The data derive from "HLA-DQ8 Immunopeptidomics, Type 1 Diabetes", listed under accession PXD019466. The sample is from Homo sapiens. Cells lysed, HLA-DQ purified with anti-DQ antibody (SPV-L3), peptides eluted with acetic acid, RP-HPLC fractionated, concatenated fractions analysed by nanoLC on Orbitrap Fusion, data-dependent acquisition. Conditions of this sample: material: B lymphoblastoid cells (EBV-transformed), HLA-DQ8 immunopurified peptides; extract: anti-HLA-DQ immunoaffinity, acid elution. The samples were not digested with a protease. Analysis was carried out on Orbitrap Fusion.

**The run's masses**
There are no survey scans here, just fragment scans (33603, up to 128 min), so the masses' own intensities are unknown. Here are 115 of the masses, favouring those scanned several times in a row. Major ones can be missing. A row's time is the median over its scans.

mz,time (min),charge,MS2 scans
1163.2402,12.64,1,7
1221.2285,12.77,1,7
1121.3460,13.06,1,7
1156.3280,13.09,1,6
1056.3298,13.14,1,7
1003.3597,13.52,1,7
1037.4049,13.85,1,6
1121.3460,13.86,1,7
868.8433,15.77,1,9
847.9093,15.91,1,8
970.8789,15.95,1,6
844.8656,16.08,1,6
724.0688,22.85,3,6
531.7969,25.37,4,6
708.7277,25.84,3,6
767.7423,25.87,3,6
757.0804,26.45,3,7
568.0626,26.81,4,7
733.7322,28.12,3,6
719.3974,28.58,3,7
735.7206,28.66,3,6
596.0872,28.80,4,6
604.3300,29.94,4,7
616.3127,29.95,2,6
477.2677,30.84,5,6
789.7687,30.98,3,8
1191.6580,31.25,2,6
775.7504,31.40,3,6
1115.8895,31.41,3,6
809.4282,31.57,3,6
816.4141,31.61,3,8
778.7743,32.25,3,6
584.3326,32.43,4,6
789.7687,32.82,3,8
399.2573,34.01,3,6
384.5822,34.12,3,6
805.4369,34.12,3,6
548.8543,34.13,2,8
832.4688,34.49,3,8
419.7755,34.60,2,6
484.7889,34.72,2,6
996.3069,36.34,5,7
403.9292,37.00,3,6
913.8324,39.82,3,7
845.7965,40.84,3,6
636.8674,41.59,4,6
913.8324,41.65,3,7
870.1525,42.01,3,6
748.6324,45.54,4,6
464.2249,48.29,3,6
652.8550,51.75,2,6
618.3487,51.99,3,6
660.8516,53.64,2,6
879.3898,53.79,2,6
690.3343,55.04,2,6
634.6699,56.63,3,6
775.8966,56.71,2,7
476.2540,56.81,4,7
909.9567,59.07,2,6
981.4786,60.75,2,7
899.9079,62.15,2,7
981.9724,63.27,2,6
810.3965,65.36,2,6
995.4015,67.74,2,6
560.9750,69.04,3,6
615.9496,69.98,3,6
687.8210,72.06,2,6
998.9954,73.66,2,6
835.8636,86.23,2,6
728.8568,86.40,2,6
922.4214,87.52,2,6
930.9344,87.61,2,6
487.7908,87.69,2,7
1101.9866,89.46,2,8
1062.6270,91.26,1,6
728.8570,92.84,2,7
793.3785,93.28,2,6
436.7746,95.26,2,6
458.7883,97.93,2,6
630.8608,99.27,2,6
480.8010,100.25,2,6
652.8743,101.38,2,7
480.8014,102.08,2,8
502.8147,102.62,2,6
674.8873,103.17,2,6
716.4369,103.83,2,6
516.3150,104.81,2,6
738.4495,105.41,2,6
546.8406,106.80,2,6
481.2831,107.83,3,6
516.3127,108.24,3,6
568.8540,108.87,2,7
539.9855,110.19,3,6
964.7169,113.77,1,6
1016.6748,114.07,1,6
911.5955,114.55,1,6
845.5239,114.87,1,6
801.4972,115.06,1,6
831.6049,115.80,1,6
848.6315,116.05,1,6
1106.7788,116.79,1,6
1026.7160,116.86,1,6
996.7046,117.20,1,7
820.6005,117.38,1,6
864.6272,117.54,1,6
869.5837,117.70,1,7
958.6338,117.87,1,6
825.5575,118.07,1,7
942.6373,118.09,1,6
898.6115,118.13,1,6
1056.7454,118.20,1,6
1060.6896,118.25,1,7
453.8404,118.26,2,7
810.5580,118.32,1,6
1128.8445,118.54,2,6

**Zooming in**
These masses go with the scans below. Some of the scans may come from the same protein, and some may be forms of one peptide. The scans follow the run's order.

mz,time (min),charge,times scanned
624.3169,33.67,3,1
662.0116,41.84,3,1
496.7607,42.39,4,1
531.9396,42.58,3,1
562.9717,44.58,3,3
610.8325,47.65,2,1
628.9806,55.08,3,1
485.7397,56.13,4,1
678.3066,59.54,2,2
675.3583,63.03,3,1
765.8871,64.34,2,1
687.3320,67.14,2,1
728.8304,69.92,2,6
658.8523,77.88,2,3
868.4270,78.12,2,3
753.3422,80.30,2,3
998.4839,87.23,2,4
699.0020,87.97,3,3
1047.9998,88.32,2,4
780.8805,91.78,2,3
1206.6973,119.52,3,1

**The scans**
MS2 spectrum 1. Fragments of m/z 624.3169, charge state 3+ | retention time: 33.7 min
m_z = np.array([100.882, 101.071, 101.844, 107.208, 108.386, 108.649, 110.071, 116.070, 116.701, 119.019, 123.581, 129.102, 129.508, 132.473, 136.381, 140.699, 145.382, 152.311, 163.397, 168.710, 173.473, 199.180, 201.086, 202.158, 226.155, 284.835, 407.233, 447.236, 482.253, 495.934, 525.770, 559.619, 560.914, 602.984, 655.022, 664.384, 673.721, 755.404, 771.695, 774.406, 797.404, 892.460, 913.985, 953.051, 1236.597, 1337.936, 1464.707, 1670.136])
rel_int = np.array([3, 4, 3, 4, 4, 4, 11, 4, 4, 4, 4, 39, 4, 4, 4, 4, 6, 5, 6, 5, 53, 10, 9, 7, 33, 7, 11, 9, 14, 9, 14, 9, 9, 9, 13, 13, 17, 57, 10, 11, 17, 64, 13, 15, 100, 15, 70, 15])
Fragment matches: 110.071 (Imm-H), 407.233 (y3), 482.253 (b8(2+)), 525.770 (b9(2+)), 602.984 (precursor-CH4SO(3+)), 755.404 (b6), 892.460 (b7), 1236.597 (b11), 1464.707 (b13)
Shortlist: {"IRNIEEHASADVEKM[+15.9949]I": 0.90}

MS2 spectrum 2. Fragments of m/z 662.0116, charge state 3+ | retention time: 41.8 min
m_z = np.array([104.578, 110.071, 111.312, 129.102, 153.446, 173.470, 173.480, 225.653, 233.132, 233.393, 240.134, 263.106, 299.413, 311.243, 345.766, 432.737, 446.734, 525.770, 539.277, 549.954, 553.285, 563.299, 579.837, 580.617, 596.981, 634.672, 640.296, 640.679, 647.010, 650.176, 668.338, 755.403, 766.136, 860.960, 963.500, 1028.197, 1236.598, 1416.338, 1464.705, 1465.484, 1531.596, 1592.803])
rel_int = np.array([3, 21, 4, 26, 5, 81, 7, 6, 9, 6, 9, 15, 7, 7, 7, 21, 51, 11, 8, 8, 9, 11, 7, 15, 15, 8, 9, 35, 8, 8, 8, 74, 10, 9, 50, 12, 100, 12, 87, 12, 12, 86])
Against scan 1, this peptide measures about 113.08 Da heavier. The peaks in common include scan 1's b6, b9(2+), b11 and b13.
Fragment matches: 110.071 (Imm-H), 446.734 (b7(2+)), 525.770 (b9(2+)), 640.679 (precursor-CH4SO(3+)), 668.338 (b12(2+)), 755.403 (b6), 963.500 (b8), 1236.598 (b11), 1464.705 (b13), 1592.803 (b14)
Shortlist: {"IRNIEEHASADVEKM[+15.9949]IL": 0.99}

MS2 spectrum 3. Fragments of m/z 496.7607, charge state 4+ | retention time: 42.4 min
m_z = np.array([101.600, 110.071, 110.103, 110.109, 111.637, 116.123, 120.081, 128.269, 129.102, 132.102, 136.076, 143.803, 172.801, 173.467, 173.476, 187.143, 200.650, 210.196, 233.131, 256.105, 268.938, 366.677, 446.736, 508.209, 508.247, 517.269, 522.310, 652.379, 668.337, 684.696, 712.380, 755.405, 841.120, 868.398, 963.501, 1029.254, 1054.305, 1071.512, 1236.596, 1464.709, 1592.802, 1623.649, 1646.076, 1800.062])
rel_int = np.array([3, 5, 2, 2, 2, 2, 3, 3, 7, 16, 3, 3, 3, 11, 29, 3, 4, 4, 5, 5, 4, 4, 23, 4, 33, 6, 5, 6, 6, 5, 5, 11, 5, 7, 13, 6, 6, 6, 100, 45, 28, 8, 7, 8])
Same neutral mass as scan 2, in a different charge state. Recurring here: that scan's b6, b7(2+), b8, b11, b12(2+), b13 and b14.
Fragment matches: 110.071 (Imm-H), 132.102 (y1), 446.736 (b7(2+)), 668.337 (b12(2+)), 755.405 (b6), 963.501 (b8), 1236.596 (b11), 1464.709 (b13), 1592.802 (b14)
Shortlist: {"IRNIEEHASADVEKM[+15.9949]IL": 0.99}

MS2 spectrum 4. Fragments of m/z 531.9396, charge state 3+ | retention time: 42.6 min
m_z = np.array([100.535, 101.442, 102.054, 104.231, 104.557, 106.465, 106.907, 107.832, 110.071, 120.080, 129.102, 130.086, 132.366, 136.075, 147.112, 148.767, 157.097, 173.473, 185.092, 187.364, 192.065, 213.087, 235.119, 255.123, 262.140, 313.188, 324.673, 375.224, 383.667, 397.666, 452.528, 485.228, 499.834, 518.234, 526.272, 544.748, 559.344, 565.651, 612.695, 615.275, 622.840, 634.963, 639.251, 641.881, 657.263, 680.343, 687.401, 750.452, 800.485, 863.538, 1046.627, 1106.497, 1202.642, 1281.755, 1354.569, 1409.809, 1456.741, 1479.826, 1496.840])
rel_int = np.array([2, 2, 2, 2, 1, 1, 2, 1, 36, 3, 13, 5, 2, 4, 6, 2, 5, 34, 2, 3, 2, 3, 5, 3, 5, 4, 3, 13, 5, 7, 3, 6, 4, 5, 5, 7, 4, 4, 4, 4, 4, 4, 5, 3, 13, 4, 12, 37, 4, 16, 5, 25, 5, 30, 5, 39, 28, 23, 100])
Fragment matches: 110.071 (Imm-H), 129.102 (y1-H2O), 130.086 (y1-NH3), 136.075 (Imm-Y), 147.112 (y1), 235.119 (b2), 262.140 (y2), 313.188 (internal IQA), 375.224 (y3), 397.666 (b7(2+)), 518.234 (b9(2+)), 544.748 (b10-H2O(2+)), 559.344 (y5), 622.840 (y11(2+)), 639.251 (b6-H2O), 657.263 (b6), 680.343 (y12(2+)), 687.401 (y6), 800.485 (y7), 1106.497 (b10), 1456.741 (y13)
Shortlist: {"HPDYGSHIQALLDK": 0.99}

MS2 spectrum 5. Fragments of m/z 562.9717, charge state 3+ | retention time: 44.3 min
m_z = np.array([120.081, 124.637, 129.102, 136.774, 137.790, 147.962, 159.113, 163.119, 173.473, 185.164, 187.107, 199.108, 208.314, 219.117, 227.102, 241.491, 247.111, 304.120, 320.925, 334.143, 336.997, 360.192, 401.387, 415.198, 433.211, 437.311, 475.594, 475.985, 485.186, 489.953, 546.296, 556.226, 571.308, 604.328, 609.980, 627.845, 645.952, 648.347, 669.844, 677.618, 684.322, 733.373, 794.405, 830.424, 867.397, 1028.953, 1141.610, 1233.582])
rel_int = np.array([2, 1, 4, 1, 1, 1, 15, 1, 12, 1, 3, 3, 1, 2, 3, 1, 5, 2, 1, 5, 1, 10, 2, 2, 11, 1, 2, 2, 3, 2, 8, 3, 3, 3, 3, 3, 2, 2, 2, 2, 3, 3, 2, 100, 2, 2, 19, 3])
Fragment matches: 129.102 (y1-H2O), 159.113 (a2), 187.107 (b2), 199.108 (internal PT), 219.117 (internal VM[+15.9949]-CO), 227.102 (internal PE), 247.111 (internal VM[+15.9949]), 334.143 (b3), 360.192 (internal M[+15.9949]VL), 415.198 (b4-H2O), 433.211 (b4), 485.186 (internal PEEE), 546.296 (b5), 556.226 (internal PEEEA), 571.308 (y10(2+)), 604.328 (y5), 627.845 (y11(2+)), 684.322 (internal PEEEAK), 733.373 (y6), 830.424 (y7), 1141.610 (y10)
Shortlist: {"SVM[+15.9949]VLPTIPEEEAKK": 0.99}

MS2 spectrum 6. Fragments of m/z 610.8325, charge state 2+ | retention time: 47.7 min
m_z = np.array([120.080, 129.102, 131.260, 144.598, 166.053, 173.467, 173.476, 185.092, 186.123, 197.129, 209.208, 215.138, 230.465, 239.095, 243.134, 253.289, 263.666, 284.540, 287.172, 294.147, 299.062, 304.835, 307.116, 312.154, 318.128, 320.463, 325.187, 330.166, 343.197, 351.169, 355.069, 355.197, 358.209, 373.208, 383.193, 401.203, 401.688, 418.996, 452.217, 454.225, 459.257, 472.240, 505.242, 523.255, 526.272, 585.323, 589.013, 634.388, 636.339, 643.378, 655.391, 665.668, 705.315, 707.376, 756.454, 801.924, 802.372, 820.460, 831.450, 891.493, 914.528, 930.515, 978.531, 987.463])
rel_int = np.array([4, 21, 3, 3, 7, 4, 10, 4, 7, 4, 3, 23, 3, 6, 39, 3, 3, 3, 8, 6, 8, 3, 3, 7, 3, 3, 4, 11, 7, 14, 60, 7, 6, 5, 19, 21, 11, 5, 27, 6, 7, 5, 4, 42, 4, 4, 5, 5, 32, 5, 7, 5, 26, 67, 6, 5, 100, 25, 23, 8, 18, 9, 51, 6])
Fragment matches: 166.053 (y1), 186.123 (internal GK), 215.138 (a2), 243.134 (b2), 287.172 (y3-CH4SO), 294.147 (y2), 312.154 (b3-H2O), 330.166 (b3), 343.197 (internal SAIA), 351.169 (y3), 358.209 (internal ATGK), 373.208 (a4), 383.193 (b4-H2O), 401.203 (b4), 452.217 (y4), 459.257 (y5-CH4SO), 505.242 (y5-H2O), 523.255 (y5), 585.323 (b6), 636.339 (y6), 643.378 (y7-CH4SO), 707.376 (y7), 820.460 (y8), 891.493 (y9), 914.528 (y10-CH4SO), 978.531 (y10)
Shortlist: {"LESAIAIATGKM[+15.9949]": 0.99}

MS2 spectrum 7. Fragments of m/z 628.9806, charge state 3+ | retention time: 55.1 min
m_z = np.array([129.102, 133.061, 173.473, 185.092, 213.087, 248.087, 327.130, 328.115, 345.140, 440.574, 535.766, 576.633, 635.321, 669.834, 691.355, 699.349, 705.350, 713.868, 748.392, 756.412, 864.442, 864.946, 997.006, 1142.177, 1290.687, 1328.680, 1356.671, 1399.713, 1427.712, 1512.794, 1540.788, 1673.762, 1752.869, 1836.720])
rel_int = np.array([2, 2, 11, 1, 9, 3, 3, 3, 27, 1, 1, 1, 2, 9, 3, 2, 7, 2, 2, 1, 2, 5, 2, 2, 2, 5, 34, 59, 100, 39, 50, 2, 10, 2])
Fragment matches: 133.061 (y1), 185.092 (internal PD-CO), 213.087 (internal PD), 248.087 (y2), 327.130 (y3-H2O), 328.115 (y3-NH3), 345.140 (y3), 635.321 (b10(2+)), 669.834 (b11-H2O(2+)), 705.350 (b12-H2O(2+)), 1328.680 (a11), 1356.671 (b11), 1399.713 (a12), 1427.712 (b12), 1512.794 (a13), 1540.788 (b13), 1752.869 (b15)
Shortlist: {"RPGREYFYISSAIPDN": 0.90}

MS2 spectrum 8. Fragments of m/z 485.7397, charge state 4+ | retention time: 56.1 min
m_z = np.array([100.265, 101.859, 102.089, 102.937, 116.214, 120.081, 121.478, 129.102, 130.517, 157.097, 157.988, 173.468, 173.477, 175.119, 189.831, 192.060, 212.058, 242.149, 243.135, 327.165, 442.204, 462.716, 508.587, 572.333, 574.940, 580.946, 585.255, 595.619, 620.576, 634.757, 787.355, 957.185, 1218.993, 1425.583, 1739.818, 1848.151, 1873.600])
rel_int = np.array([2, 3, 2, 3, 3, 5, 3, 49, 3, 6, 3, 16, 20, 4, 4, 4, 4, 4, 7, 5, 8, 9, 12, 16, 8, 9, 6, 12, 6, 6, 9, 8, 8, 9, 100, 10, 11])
Fragment matches: nothing assigned
Shortlist: no peptide assigned

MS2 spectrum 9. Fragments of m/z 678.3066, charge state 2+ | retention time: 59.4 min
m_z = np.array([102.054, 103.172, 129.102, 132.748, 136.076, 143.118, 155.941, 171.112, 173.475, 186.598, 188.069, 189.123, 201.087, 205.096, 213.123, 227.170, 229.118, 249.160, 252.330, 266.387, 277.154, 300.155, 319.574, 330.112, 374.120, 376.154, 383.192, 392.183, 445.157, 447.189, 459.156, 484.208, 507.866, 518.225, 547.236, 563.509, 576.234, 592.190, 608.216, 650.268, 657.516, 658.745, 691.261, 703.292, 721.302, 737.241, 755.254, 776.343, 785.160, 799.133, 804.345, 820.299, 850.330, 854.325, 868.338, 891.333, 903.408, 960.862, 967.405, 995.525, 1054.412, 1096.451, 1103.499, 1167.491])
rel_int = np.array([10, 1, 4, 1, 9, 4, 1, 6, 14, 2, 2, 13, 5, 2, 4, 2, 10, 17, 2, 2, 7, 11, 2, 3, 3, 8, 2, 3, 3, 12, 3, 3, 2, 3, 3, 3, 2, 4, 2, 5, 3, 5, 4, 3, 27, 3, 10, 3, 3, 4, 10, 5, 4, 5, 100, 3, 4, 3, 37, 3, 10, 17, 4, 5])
Fragment matches: 102.054 (Imm-E), 136.076 (Imm-Y), 171.112 (y2-H2O), 189.123 (y2), 201.087 (internal EA), 229.118 (internal VE), 249.160 (a2), 277.154 (b2), 300.155 (internal VEA), 374.120 (internal DEE), 376.154 (internal M[+15.9949]VE), 392.183 (b3), 445.157 (internal DEEA), 447.189 (internal EAM[+15.9949]V), 650.268 (b5), 703.292 (b6-H2O), 721.302 (b6), 804.345 (b7-CH4SO), 850.330 (b7-H2O), 868.338 (b7), 903.408 (b8-CH4SO), 967.405 (b8), 1096.451 (b9), 1167.491 (b10)
Shortlist: {"IYDEEAM[+15.9949]VEAVA": 0.99}

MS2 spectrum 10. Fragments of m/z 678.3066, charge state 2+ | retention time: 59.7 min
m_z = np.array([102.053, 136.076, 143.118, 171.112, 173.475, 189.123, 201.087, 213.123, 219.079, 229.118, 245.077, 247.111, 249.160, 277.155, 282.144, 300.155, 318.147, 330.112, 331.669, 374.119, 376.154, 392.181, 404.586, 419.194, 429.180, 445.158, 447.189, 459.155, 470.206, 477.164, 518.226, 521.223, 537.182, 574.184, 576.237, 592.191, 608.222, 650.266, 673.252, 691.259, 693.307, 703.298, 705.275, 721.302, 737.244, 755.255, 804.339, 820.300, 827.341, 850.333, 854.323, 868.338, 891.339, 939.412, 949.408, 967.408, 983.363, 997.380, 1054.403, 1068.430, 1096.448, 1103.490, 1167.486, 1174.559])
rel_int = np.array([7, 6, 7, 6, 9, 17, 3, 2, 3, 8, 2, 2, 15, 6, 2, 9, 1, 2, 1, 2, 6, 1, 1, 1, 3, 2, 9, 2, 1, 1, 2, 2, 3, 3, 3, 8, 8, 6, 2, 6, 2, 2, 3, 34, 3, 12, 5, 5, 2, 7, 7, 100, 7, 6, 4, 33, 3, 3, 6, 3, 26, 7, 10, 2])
Same precursor as scan 9 and at about the same time. Shared peaks include that scan's b3, b5, b6, b7, b8, b9, b10 and y2.
Fragment matches: 136.076 (Imm-Y), 171.112 (y2-H2O), 189.123 (y2), 201.087 (internal EA), 219.079 (internal AM[+15.9949]), 229.118 (internal VE), 245.077 (internal DE), 247.111 (internal M[+15.9949]V), 249.160 (a2), 277.155 (b2), 282.144 (internal VEA-H2O), 300.155 (internal VEA), 318.147 (internal AM[+15.9949]V), 374.119 (internal DEE), 376.154 (internal M[+15.9949]VE), 392.181 (b3), 445.158 (internal DEEA), 447.189 (internal EAM[+15.9949]V), 477.164 (internal EEAM[+15.9949]), 521.223 (b4), 537.182 (internal YDEE), 650.266 (b5), 693.307 (a6), 703.298 (b6-H2O), 721.302 (b6), 804.339 (b7-CH4SO), 850.333 (b7-H2O), 868.338 (b7), 939.412 (a8), 967.408 (b8), 1096.448 (b9), 1103.490 (b10-CH4SO), 1167.486 (b10)
Shortlist: {"IYDEEAM[+15.9949]VEAVA": 0.99}

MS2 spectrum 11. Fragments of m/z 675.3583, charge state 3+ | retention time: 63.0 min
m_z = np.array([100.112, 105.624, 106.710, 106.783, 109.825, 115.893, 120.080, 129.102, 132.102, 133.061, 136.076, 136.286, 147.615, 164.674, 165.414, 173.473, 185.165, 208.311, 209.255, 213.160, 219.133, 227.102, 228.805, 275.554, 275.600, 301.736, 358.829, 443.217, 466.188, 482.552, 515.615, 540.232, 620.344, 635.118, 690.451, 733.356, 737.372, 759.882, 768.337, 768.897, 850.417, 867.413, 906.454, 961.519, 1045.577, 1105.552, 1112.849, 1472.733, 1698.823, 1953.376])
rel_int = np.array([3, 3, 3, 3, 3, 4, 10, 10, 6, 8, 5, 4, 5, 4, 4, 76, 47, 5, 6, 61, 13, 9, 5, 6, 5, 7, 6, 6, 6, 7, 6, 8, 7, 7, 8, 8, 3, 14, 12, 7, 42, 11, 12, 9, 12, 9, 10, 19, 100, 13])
Fragment matches: 136.076 (Imm-Y), 185.165 (a2), 213.160 (b2), 227.102 (internal PE), 443.217 (internal VLDD), 540.232 (y4), 620.344 (b12-NH3(2+)), 768.337 (y6), 867.413 (y7), 906.454 (y16(2+)), 1472.733 (y13), 1698.823 (y15)
Shortlist: {"VLLPEYGGTKVVLDDKDY": 0.90}

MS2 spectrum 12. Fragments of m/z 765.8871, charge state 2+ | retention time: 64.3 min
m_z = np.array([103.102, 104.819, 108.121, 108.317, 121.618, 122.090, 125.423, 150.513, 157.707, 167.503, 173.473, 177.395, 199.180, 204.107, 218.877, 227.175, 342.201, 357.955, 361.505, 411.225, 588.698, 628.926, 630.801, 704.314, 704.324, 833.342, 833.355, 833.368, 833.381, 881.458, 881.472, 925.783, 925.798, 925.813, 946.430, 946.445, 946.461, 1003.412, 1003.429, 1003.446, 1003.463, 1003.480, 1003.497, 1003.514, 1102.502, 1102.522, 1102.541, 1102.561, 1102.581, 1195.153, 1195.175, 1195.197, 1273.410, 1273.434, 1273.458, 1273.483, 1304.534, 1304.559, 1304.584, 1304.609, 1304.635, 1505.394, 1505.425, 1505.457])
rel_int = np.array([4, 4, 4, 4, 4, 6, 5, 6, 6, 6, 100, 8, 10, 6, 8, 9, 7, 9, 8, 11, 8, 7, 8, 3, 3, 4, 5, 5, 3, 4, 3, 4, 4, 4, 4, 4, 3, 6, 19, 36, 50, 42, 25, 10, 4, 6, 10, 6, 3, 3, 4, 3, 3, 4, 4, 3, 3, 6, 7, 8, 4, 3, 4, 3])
Fragment matches: 199.180 (a2), 227.175 (b2), 342.201 (b3), 411.225 (b4-H2O), 704.324 (y6), 833.368 (y7), 946.445 (y8), 1003.463 (y9), 1102.541 (y10), 1304.584 (y12)
Shortlist: {"ILDSVGIEADDDRL": 0.99}

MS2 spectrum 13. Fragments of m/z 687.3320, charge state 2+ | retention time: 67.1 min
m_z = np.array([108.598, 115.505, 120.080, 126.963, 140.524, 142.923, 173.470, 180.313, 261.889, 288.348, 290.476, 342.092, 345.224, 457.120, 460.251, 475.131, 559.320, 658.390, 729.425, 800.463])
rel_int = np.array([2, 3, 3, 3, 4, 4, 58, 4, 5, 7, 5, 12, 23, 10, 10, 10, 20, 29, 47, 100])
Fragment matches: 342.092 (b3-H2O), 345.224 (y3), 457.120 (b4-H2O), 460.251 (y4), 475.131 (b4), 559.320 (y5), 658.390 (y6), 729.425 (y7), 800.463 (y8)
Shortlist: {"EDDDVAAVVDGRL": 0.99}

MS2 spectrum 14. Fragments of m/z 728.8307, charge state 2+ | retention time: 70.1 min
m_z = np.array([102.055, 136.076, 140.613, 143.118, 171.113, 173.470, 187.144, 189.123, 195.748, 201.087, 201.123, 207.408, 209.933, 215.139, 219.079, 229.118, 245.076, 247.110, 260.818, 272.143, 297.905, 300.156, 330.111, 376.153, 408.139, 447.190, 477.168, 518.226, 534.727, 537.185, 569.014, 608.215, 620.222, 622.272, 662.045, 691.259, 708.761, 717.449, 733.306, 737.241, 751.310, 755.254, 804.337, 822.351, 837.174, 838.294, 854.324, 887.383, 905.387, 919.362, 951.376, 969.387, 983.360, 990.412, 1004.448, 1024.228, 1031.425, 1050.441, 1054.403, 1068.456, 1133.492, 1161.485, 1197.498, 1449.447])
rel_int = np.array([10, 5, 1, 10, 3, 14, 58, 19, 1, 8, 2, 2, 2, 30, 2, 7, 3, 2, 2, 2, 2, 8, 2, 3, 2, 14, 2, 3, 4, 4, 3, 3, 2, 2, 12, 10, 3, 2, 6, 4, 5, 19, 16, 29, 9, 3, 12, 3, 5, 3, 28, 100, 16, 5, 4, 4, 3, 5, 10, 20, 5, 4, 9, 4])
Relative to scan 9, the neutral mass is about 101.05 Da heavier. Shared peaks include scan 9's y2. Moved by the same mass: scan 9's b5 to 751.310 (b6 here), b6 to 822.351 (b7 here), b7 to 969.387 (b8 here), b8 to 1068.456 (b9 here), b9 to 1197.498 (b10 here).
Fragment matches: 102.055 (Imm-E), 136.076 (Imm-Y), 171.113 (y2-H2O), 187.144 (a2), 189.123 (y2), 201.087 (internal EA), 201.123 (internal VE-CO), 215.139 (b2), 219.079 (internal AM[+15.9949]), 229.118 (internal VE), 245.076 (internal DE), 247.110 (internal M[+15.9949]V), 300.156 (internal VEA), 376.153 (internal M[+15.9949]VE), 408.139 (internal YDE), 447.190 (internal EAM[+15.9949]V), 477.168 (internal EEAM[+15.9949]), 537.185 (internal YDEE), 622.272 (b5), 733.306 (b6-H2O), 751.310 (b6), 804.337 (b7-H2O), 822.351 (b7), 905.387 (b8-CH4SO), 951.376 (b8-H2O), 969.387 (b8), 1050.441 (b9-H2O), 1068.456 (b9), 1133.492 (b10-CH4SO), 1197.498 (b10)
Shortlist: {"TIYDEEAM[+15.9949]VEAVA": 0.99}

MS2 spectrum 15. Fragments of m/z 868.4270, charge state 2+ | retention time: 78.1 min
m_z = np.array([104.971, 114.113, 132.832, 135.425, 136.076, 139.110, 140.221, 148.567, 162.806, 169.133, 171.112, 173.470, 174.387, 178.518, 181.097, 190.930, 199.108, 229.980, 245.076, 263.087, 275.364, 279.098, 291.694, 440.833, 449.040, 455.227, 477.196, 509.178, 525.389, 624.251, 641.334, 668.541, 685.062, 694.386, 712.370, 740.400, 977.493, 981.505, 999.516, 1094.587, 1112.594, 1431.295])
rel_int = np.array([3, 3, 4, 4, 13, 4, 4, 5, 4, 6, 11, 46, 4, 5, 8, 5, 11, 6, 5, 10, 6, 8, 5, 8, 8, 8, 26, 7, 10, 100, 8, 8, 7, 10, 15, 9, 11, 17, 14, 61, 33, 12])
Fragment matches: 136.076 (Imm-Y), 169.133 (a2), 171.112 (internal VA), 181.097 (internal PT-H2O), 199.108 (internal PT), 245.076 (y2-H2O), 263.087 (y2), 279.098 (internal YD), 455.227 (internal PPPY), 477.196 (internal PTYD), 624.251 (y5), 641.334 (b6), 740.400 (b7), 981.505 (b10-H2O), 999.516 (b10), 1094.587 (b11-H2O), 1112.594 (b11)
Shortlist: {"VPPPYSVATSLPTYDE": 0.90}

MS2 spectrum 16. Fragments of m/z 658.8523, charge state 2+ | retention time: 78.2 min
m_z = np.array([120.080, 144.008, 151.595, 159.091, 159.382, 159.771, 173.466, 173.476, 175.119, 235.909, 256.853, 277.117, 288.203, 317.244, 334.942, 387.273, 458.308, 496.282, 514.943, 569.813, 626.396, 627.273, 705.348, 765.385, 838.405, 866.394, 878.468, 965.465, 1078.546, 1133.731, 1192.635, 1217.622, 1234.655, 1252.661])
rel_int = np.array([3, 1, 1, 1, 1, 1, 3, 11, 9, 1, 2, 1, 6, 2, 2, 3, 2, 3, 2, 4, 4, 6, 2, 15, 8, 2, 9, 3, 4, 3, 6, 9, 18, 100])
Fragment matches: nothing assigned
Shortlist: no reliable match

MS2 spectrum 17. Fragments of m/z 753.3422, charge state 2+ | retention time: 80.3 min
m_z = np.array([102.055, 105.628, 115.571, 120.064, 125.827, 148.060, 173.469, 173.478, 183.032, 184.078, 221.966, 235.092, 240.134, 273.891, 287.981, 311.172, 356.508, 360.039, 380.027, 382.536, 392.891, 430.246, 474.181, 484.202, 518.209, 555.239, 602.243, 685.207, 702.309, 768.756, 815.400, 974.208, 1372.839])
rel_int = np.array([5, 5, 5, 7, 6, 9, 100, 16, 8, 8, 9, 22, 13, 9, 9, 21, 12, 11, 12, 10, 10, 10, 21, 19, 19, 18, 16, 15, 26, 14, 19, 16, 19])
Fragment matches: 102.055 (a1), 148.060 (y1), 235.092 (y2), 240.134 (internal PAA), 311.172 (internal PAAA), 474.181 (y4-H2O), 484.202 (b5), 555.239 (b6), 602.243 (y5-H2O), 702.309 (b7)
Shortlist: {"EDPAAAFLAQQESE": 0.90}

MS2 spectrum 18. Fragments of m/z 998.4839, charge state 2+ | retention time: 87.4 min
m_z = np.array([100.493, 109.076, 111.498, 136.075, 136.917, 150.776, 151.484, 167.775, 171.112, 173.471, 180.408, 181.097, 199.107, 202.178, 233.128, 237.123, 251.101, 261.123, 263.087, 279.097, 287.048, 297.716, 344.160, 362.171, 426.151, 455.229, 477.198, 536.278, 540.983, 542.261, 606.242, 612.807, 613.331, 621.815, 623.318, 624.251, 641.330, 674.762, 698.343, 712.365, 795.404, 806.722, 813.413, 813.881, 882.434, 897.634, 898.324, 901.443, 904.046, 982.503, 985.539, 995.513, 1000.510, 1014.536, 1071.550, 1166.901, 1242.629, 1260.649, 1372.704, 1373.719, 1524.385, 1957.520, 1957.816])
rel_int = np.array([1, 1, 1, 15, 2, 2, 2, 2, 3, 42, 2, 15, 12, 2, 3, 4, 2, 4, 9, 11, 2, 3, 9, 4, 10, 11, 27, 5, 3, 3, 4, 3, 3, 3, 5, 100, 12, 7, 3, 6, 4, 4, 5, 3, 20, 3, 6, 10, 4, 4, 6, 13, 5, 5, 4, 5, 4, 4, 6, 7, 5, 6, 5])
Compared with scan 15, this peptide measures about 260.11 Da heavier. The peaks in common include scan 15's y2 and y5. Moved by the same mass: that scan's b6 to 901.443 (b8 here), b7 to 1000.510 (b9 here), b11 to 1372.704 (b13 here).
Fragment matches: 136.075 (Imm-Y), 233.128 (a2), 261.123 (b2), 263.087 (y2), 344.160 (internal PTY-H2O), 362.171 (internal PTY), 426.151 (y3), 455.229 (internal PPPY), 477.198 (internal PTYD), 542.261 (internal PPPYS), 606.242 (y5-H2O), 624.251 (y5), 641.330 (internal PPPYSV), 901.443 (b8), 982.503 (b9-H2O), 1000.510 (b9), 1071.550 (b10), 1372.704 (b13), 1373.719 (b13 isotope)
Shortlist: {"YPVPPPYSVATSLPTYDE": 0.90}

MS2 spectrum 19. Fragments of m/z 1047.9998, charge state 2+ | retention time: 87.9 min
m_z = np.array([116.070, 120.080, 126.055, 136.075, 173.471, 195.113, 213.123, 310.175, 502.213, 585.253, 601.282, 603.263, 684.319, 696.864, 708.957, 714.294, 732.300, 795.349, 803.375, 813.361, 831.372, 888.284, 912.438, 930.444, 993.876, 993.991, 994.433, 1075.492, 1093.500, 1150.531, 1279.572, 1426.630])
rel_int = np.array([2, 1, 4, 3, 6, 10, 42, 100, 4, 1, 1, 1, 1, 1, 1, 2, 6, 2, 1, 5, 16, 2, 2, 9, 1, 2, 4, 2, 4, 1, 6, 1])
Fragment matches: 116.070 (y1), 120.080 (Imm-F), 136.075 (Imm-Y), 195.113 (y2-H2O), 213.123 (y2), 310.175 (y3), 502.213 (internal PTTSD), 601.282 (b6), 603.263 (internal PTTSDT), 684.319 (b7-H2O), 803.375 (a8), 813.361 (b8-H2O), 831.372 (b8), 912.438 (b9-H2O), 930.444 (b9), 1075.492 (b10-H2O), 1093.500 (b10), 1150.531 (b11), 1279.572 (b12), 1426.630 (b13)
Shortlist: {"VPTTSDTEVYGEFYPVPPP": 0.99}

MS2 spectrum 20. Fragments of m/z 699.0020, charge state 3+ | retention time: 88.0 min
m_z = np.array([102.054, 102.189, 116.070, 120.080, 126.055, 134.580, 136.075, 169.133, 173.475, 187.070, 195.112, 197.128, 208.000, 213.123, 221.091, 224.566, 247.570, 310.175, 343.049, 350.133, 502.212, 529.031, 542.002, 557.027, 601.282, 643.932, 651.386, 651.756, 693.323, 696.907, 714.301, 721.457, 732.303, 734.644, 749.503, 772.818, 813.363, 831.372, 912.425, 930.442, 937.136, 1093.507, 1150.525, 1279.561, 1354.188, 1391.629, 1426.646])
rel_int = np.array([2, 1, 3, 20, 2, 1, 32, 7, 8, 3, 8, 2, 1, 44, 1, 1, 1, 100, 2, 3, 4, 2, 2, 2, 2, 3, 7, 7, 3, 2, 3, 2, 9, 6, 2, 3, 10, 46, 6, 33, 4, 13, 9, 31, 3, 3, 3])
Same neutral mass as scan 19, at another charge and at about the same time. The peaks in common include scan 19's b9, b10, b11, b12, b13, y1, y2 and y3.
Fragment matches: 102.054 (Imm-E), 116.070 (y1), 120.080 (Imm-F), 136.075 (Imm-Y), 169.133 (a2), 187.070 (internal GE), 195.112 (y2-H2O), 197.128 (b2), 213.123 (y2), 221.091 (internal YG), 310.175 (y3), 350.133 (internal YGE), 502.212 (internal PTTSD), 601.282 (b6), 693.323 (precursor-NH3(3+)), 813.363 (b8-H2O), 831.372 (b8), 912.425 (b9-H2O), 930.442 (b9), 1093.507 (b10), 1150.525 (b11), 1279.561 (b12), 1426.646 (b13)
Shortlist: {"VPTTSDTEVYGEFYPVPPP": 0.99}

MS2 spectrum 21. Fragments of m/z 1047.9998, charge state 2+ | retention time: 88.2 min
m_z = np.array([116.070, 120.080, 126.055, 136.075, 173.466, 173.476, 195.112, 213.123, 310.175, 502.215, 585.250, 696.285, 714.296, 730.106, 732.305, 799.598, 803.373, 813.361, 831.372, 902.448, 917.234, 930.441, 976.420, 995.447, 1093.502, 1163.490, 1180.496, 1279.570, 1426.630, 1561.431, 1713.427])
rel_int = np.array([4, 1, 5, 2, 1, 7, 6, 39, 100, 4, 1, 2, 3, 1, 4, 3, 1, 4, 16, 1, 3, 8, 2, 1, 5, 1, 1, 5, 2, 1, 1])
Same precursor as scan 19 and at about the same time. Shared peaks include scan 19's b8, b9, b10, b12, b13, y1, y2 and y3.
Fragment matches: 116.070 (y1), 120.080 (Imm-F), 136.075 (Imm-Y), 195.112 (y2-H2O), 213.123 (y2), 310.175 (y3), 502.215 (internal PTTSD), 803.373 (a8), 813.361 (b8-H2O), 831.372 (b8), 902.448 (a9), 930.441 (b9), 1093.502 (b10), 1279.570 (b12), 1426.630 (b13)
Shortlist: {"VPTTSDTEVYGEFYPVPPP": 0.90}

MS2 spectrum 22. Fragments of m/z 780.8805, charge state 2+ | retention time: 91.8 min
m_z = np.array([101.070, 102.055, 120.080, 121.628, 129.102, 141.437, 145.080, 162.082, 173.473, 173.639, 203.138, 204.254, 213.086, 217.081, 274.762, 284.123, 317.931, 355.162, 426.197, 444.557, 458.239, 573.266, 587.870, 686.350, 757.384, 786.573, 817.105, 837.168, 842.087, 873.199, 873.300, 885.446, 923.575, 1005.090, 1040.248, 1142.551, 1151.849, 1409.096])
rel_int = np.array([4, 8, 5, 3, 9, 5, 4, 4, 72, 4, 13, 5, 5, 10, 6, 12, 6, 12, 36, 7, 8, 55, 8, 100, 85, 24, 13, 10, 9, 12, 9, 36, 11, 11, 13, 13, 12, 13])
Fragment matches: 101.070 (Imm-Q), 102.055 (Imm-E), 120.080 (Imm-F), 203.138 (y2), 213.086 (b2), 217.081 (internal ES), 284.123 (b3), 355.162 (b4), 426.197 (b5), 458.239 (internal PAAAF), 573.266 (b6), 686.350 (b7), 757.384 (b8), 885.446 (b9), 1142.551 (b11)
Shortlist: {"DPAAAFLAQQESEIA": 0.99}

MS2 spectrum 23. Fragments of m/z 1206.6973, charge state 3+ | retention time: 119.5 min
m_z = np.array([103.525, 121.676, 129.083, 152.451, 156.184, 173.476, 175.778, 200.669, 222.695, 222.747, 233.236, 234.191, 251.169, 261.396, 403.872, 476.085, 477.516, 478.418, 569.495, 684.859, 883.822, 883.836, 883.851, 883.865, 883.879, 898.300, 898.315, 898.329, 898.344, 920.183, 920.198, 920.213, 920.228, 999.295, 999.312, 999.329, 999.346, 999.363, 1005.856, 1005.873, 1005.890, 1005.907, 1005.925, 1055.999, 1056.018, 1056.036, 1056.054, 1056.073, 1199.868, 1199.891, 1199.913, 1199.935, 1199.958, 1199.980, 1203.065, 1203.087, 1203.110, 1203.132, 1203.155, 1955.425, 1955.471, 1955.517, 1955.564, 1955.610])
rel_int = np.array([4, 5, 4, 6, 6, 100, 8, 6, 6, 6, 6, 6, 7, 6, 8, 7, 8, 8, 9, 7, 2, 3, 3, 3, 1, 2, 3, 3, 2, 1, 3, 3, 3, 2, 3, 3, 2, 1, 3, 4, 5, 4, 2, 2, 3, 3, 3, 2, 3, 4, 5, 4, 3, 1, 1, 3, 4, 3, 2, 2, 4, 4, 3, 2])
Fragment matches: nothing assigned
Shortlist: no confident match

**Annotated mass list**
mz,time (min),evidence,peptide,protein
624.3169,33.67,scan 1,IRNIEEHASADVEKM[+15.9949]I,RAB8A
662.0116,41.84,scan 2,IRNIEEHASADVEKM[+15.9949]IL,RAB8A
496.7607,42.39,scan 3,IRNIEEHASADVEKM[+15.9949]IL,RAB8A
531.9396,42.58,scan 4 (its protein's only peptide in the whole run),HPDYGSHIQALLDK,CAT (rests on one peptide)
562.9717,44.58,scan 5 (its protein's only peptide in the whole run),SVM[+15.9949]VLPTIPEEEAKK,PRDX6 (rests on one peptide)
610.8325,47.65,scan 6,LESAIAIATGKM[+15.9949],CTSH
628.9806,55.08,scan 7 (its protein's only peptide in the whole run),RPGREYFYISSAIPDN,EFNA5 (rests on one peptide)
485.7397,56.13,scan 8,not assigned,-
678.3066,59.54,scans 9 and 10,IYDEEAM[+15.9949]VEAVA,CTSH
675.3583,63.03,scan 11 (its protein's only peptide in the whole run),VLLPEYGGTKVVLDDKDY,HSPE1 (rests on one peptide)
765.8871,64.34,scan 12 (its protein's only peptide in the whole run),ILDSVGIEADDDRL,RPLP2 (rests on one peptide)
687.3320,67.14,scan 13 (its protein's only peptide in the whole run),EDDDVAAVVDGRL,GFPT1 (rests on one peptide)
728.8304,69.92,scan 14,TIYDEEAM[+15.9949]VEAVA,CTSH
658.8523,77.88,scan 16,not assigned,-
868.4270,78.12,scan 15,VPPPYSVATSLPTYDE,NDFIP2
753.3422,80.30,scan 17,EDPAAAFLAQQESE,CLTA (or a close relative)
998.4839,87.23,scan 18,YPVPPPYSVATSLPTYDE,NDFIP2
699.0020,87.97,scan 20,VPTTSDTEVYGEFYPVPPP,NDFIP2
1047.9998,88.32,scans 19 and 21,VPTTSDTEVYGEFYPVPPP,NDFIP2
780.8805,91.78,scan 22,DPAAAFLAQQESEIA,CLTA (or a close relative)
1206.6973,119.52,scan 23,not assigned,-

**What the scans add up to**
- Scans 1, 2 and 3: 2 peptides of Ras-related protein Rab-8A (RAB8A, P61006). These scans cover residues 103-119 of its 207 residues.
- Scans 6, 9, 10 and 14: 3 peptides of Pro-cathepsin H (CTSH, P09668). These scans cover residues 150-161 and 232-244 of its 335 residues.
- Scans 15, 18, 19, 20 and 21: 3 peptides of NEDD4 family-interacting protein 2 (NDFIP2, Q9NV92). These scans cover residues 158-188 of its 336 residues.
- Scans 17 and 22: 2 peptides of Clathrin light chain A (CLTA, P09496). These scans cover residues 29-44 of its 248 residues. Each could also come from a close relative.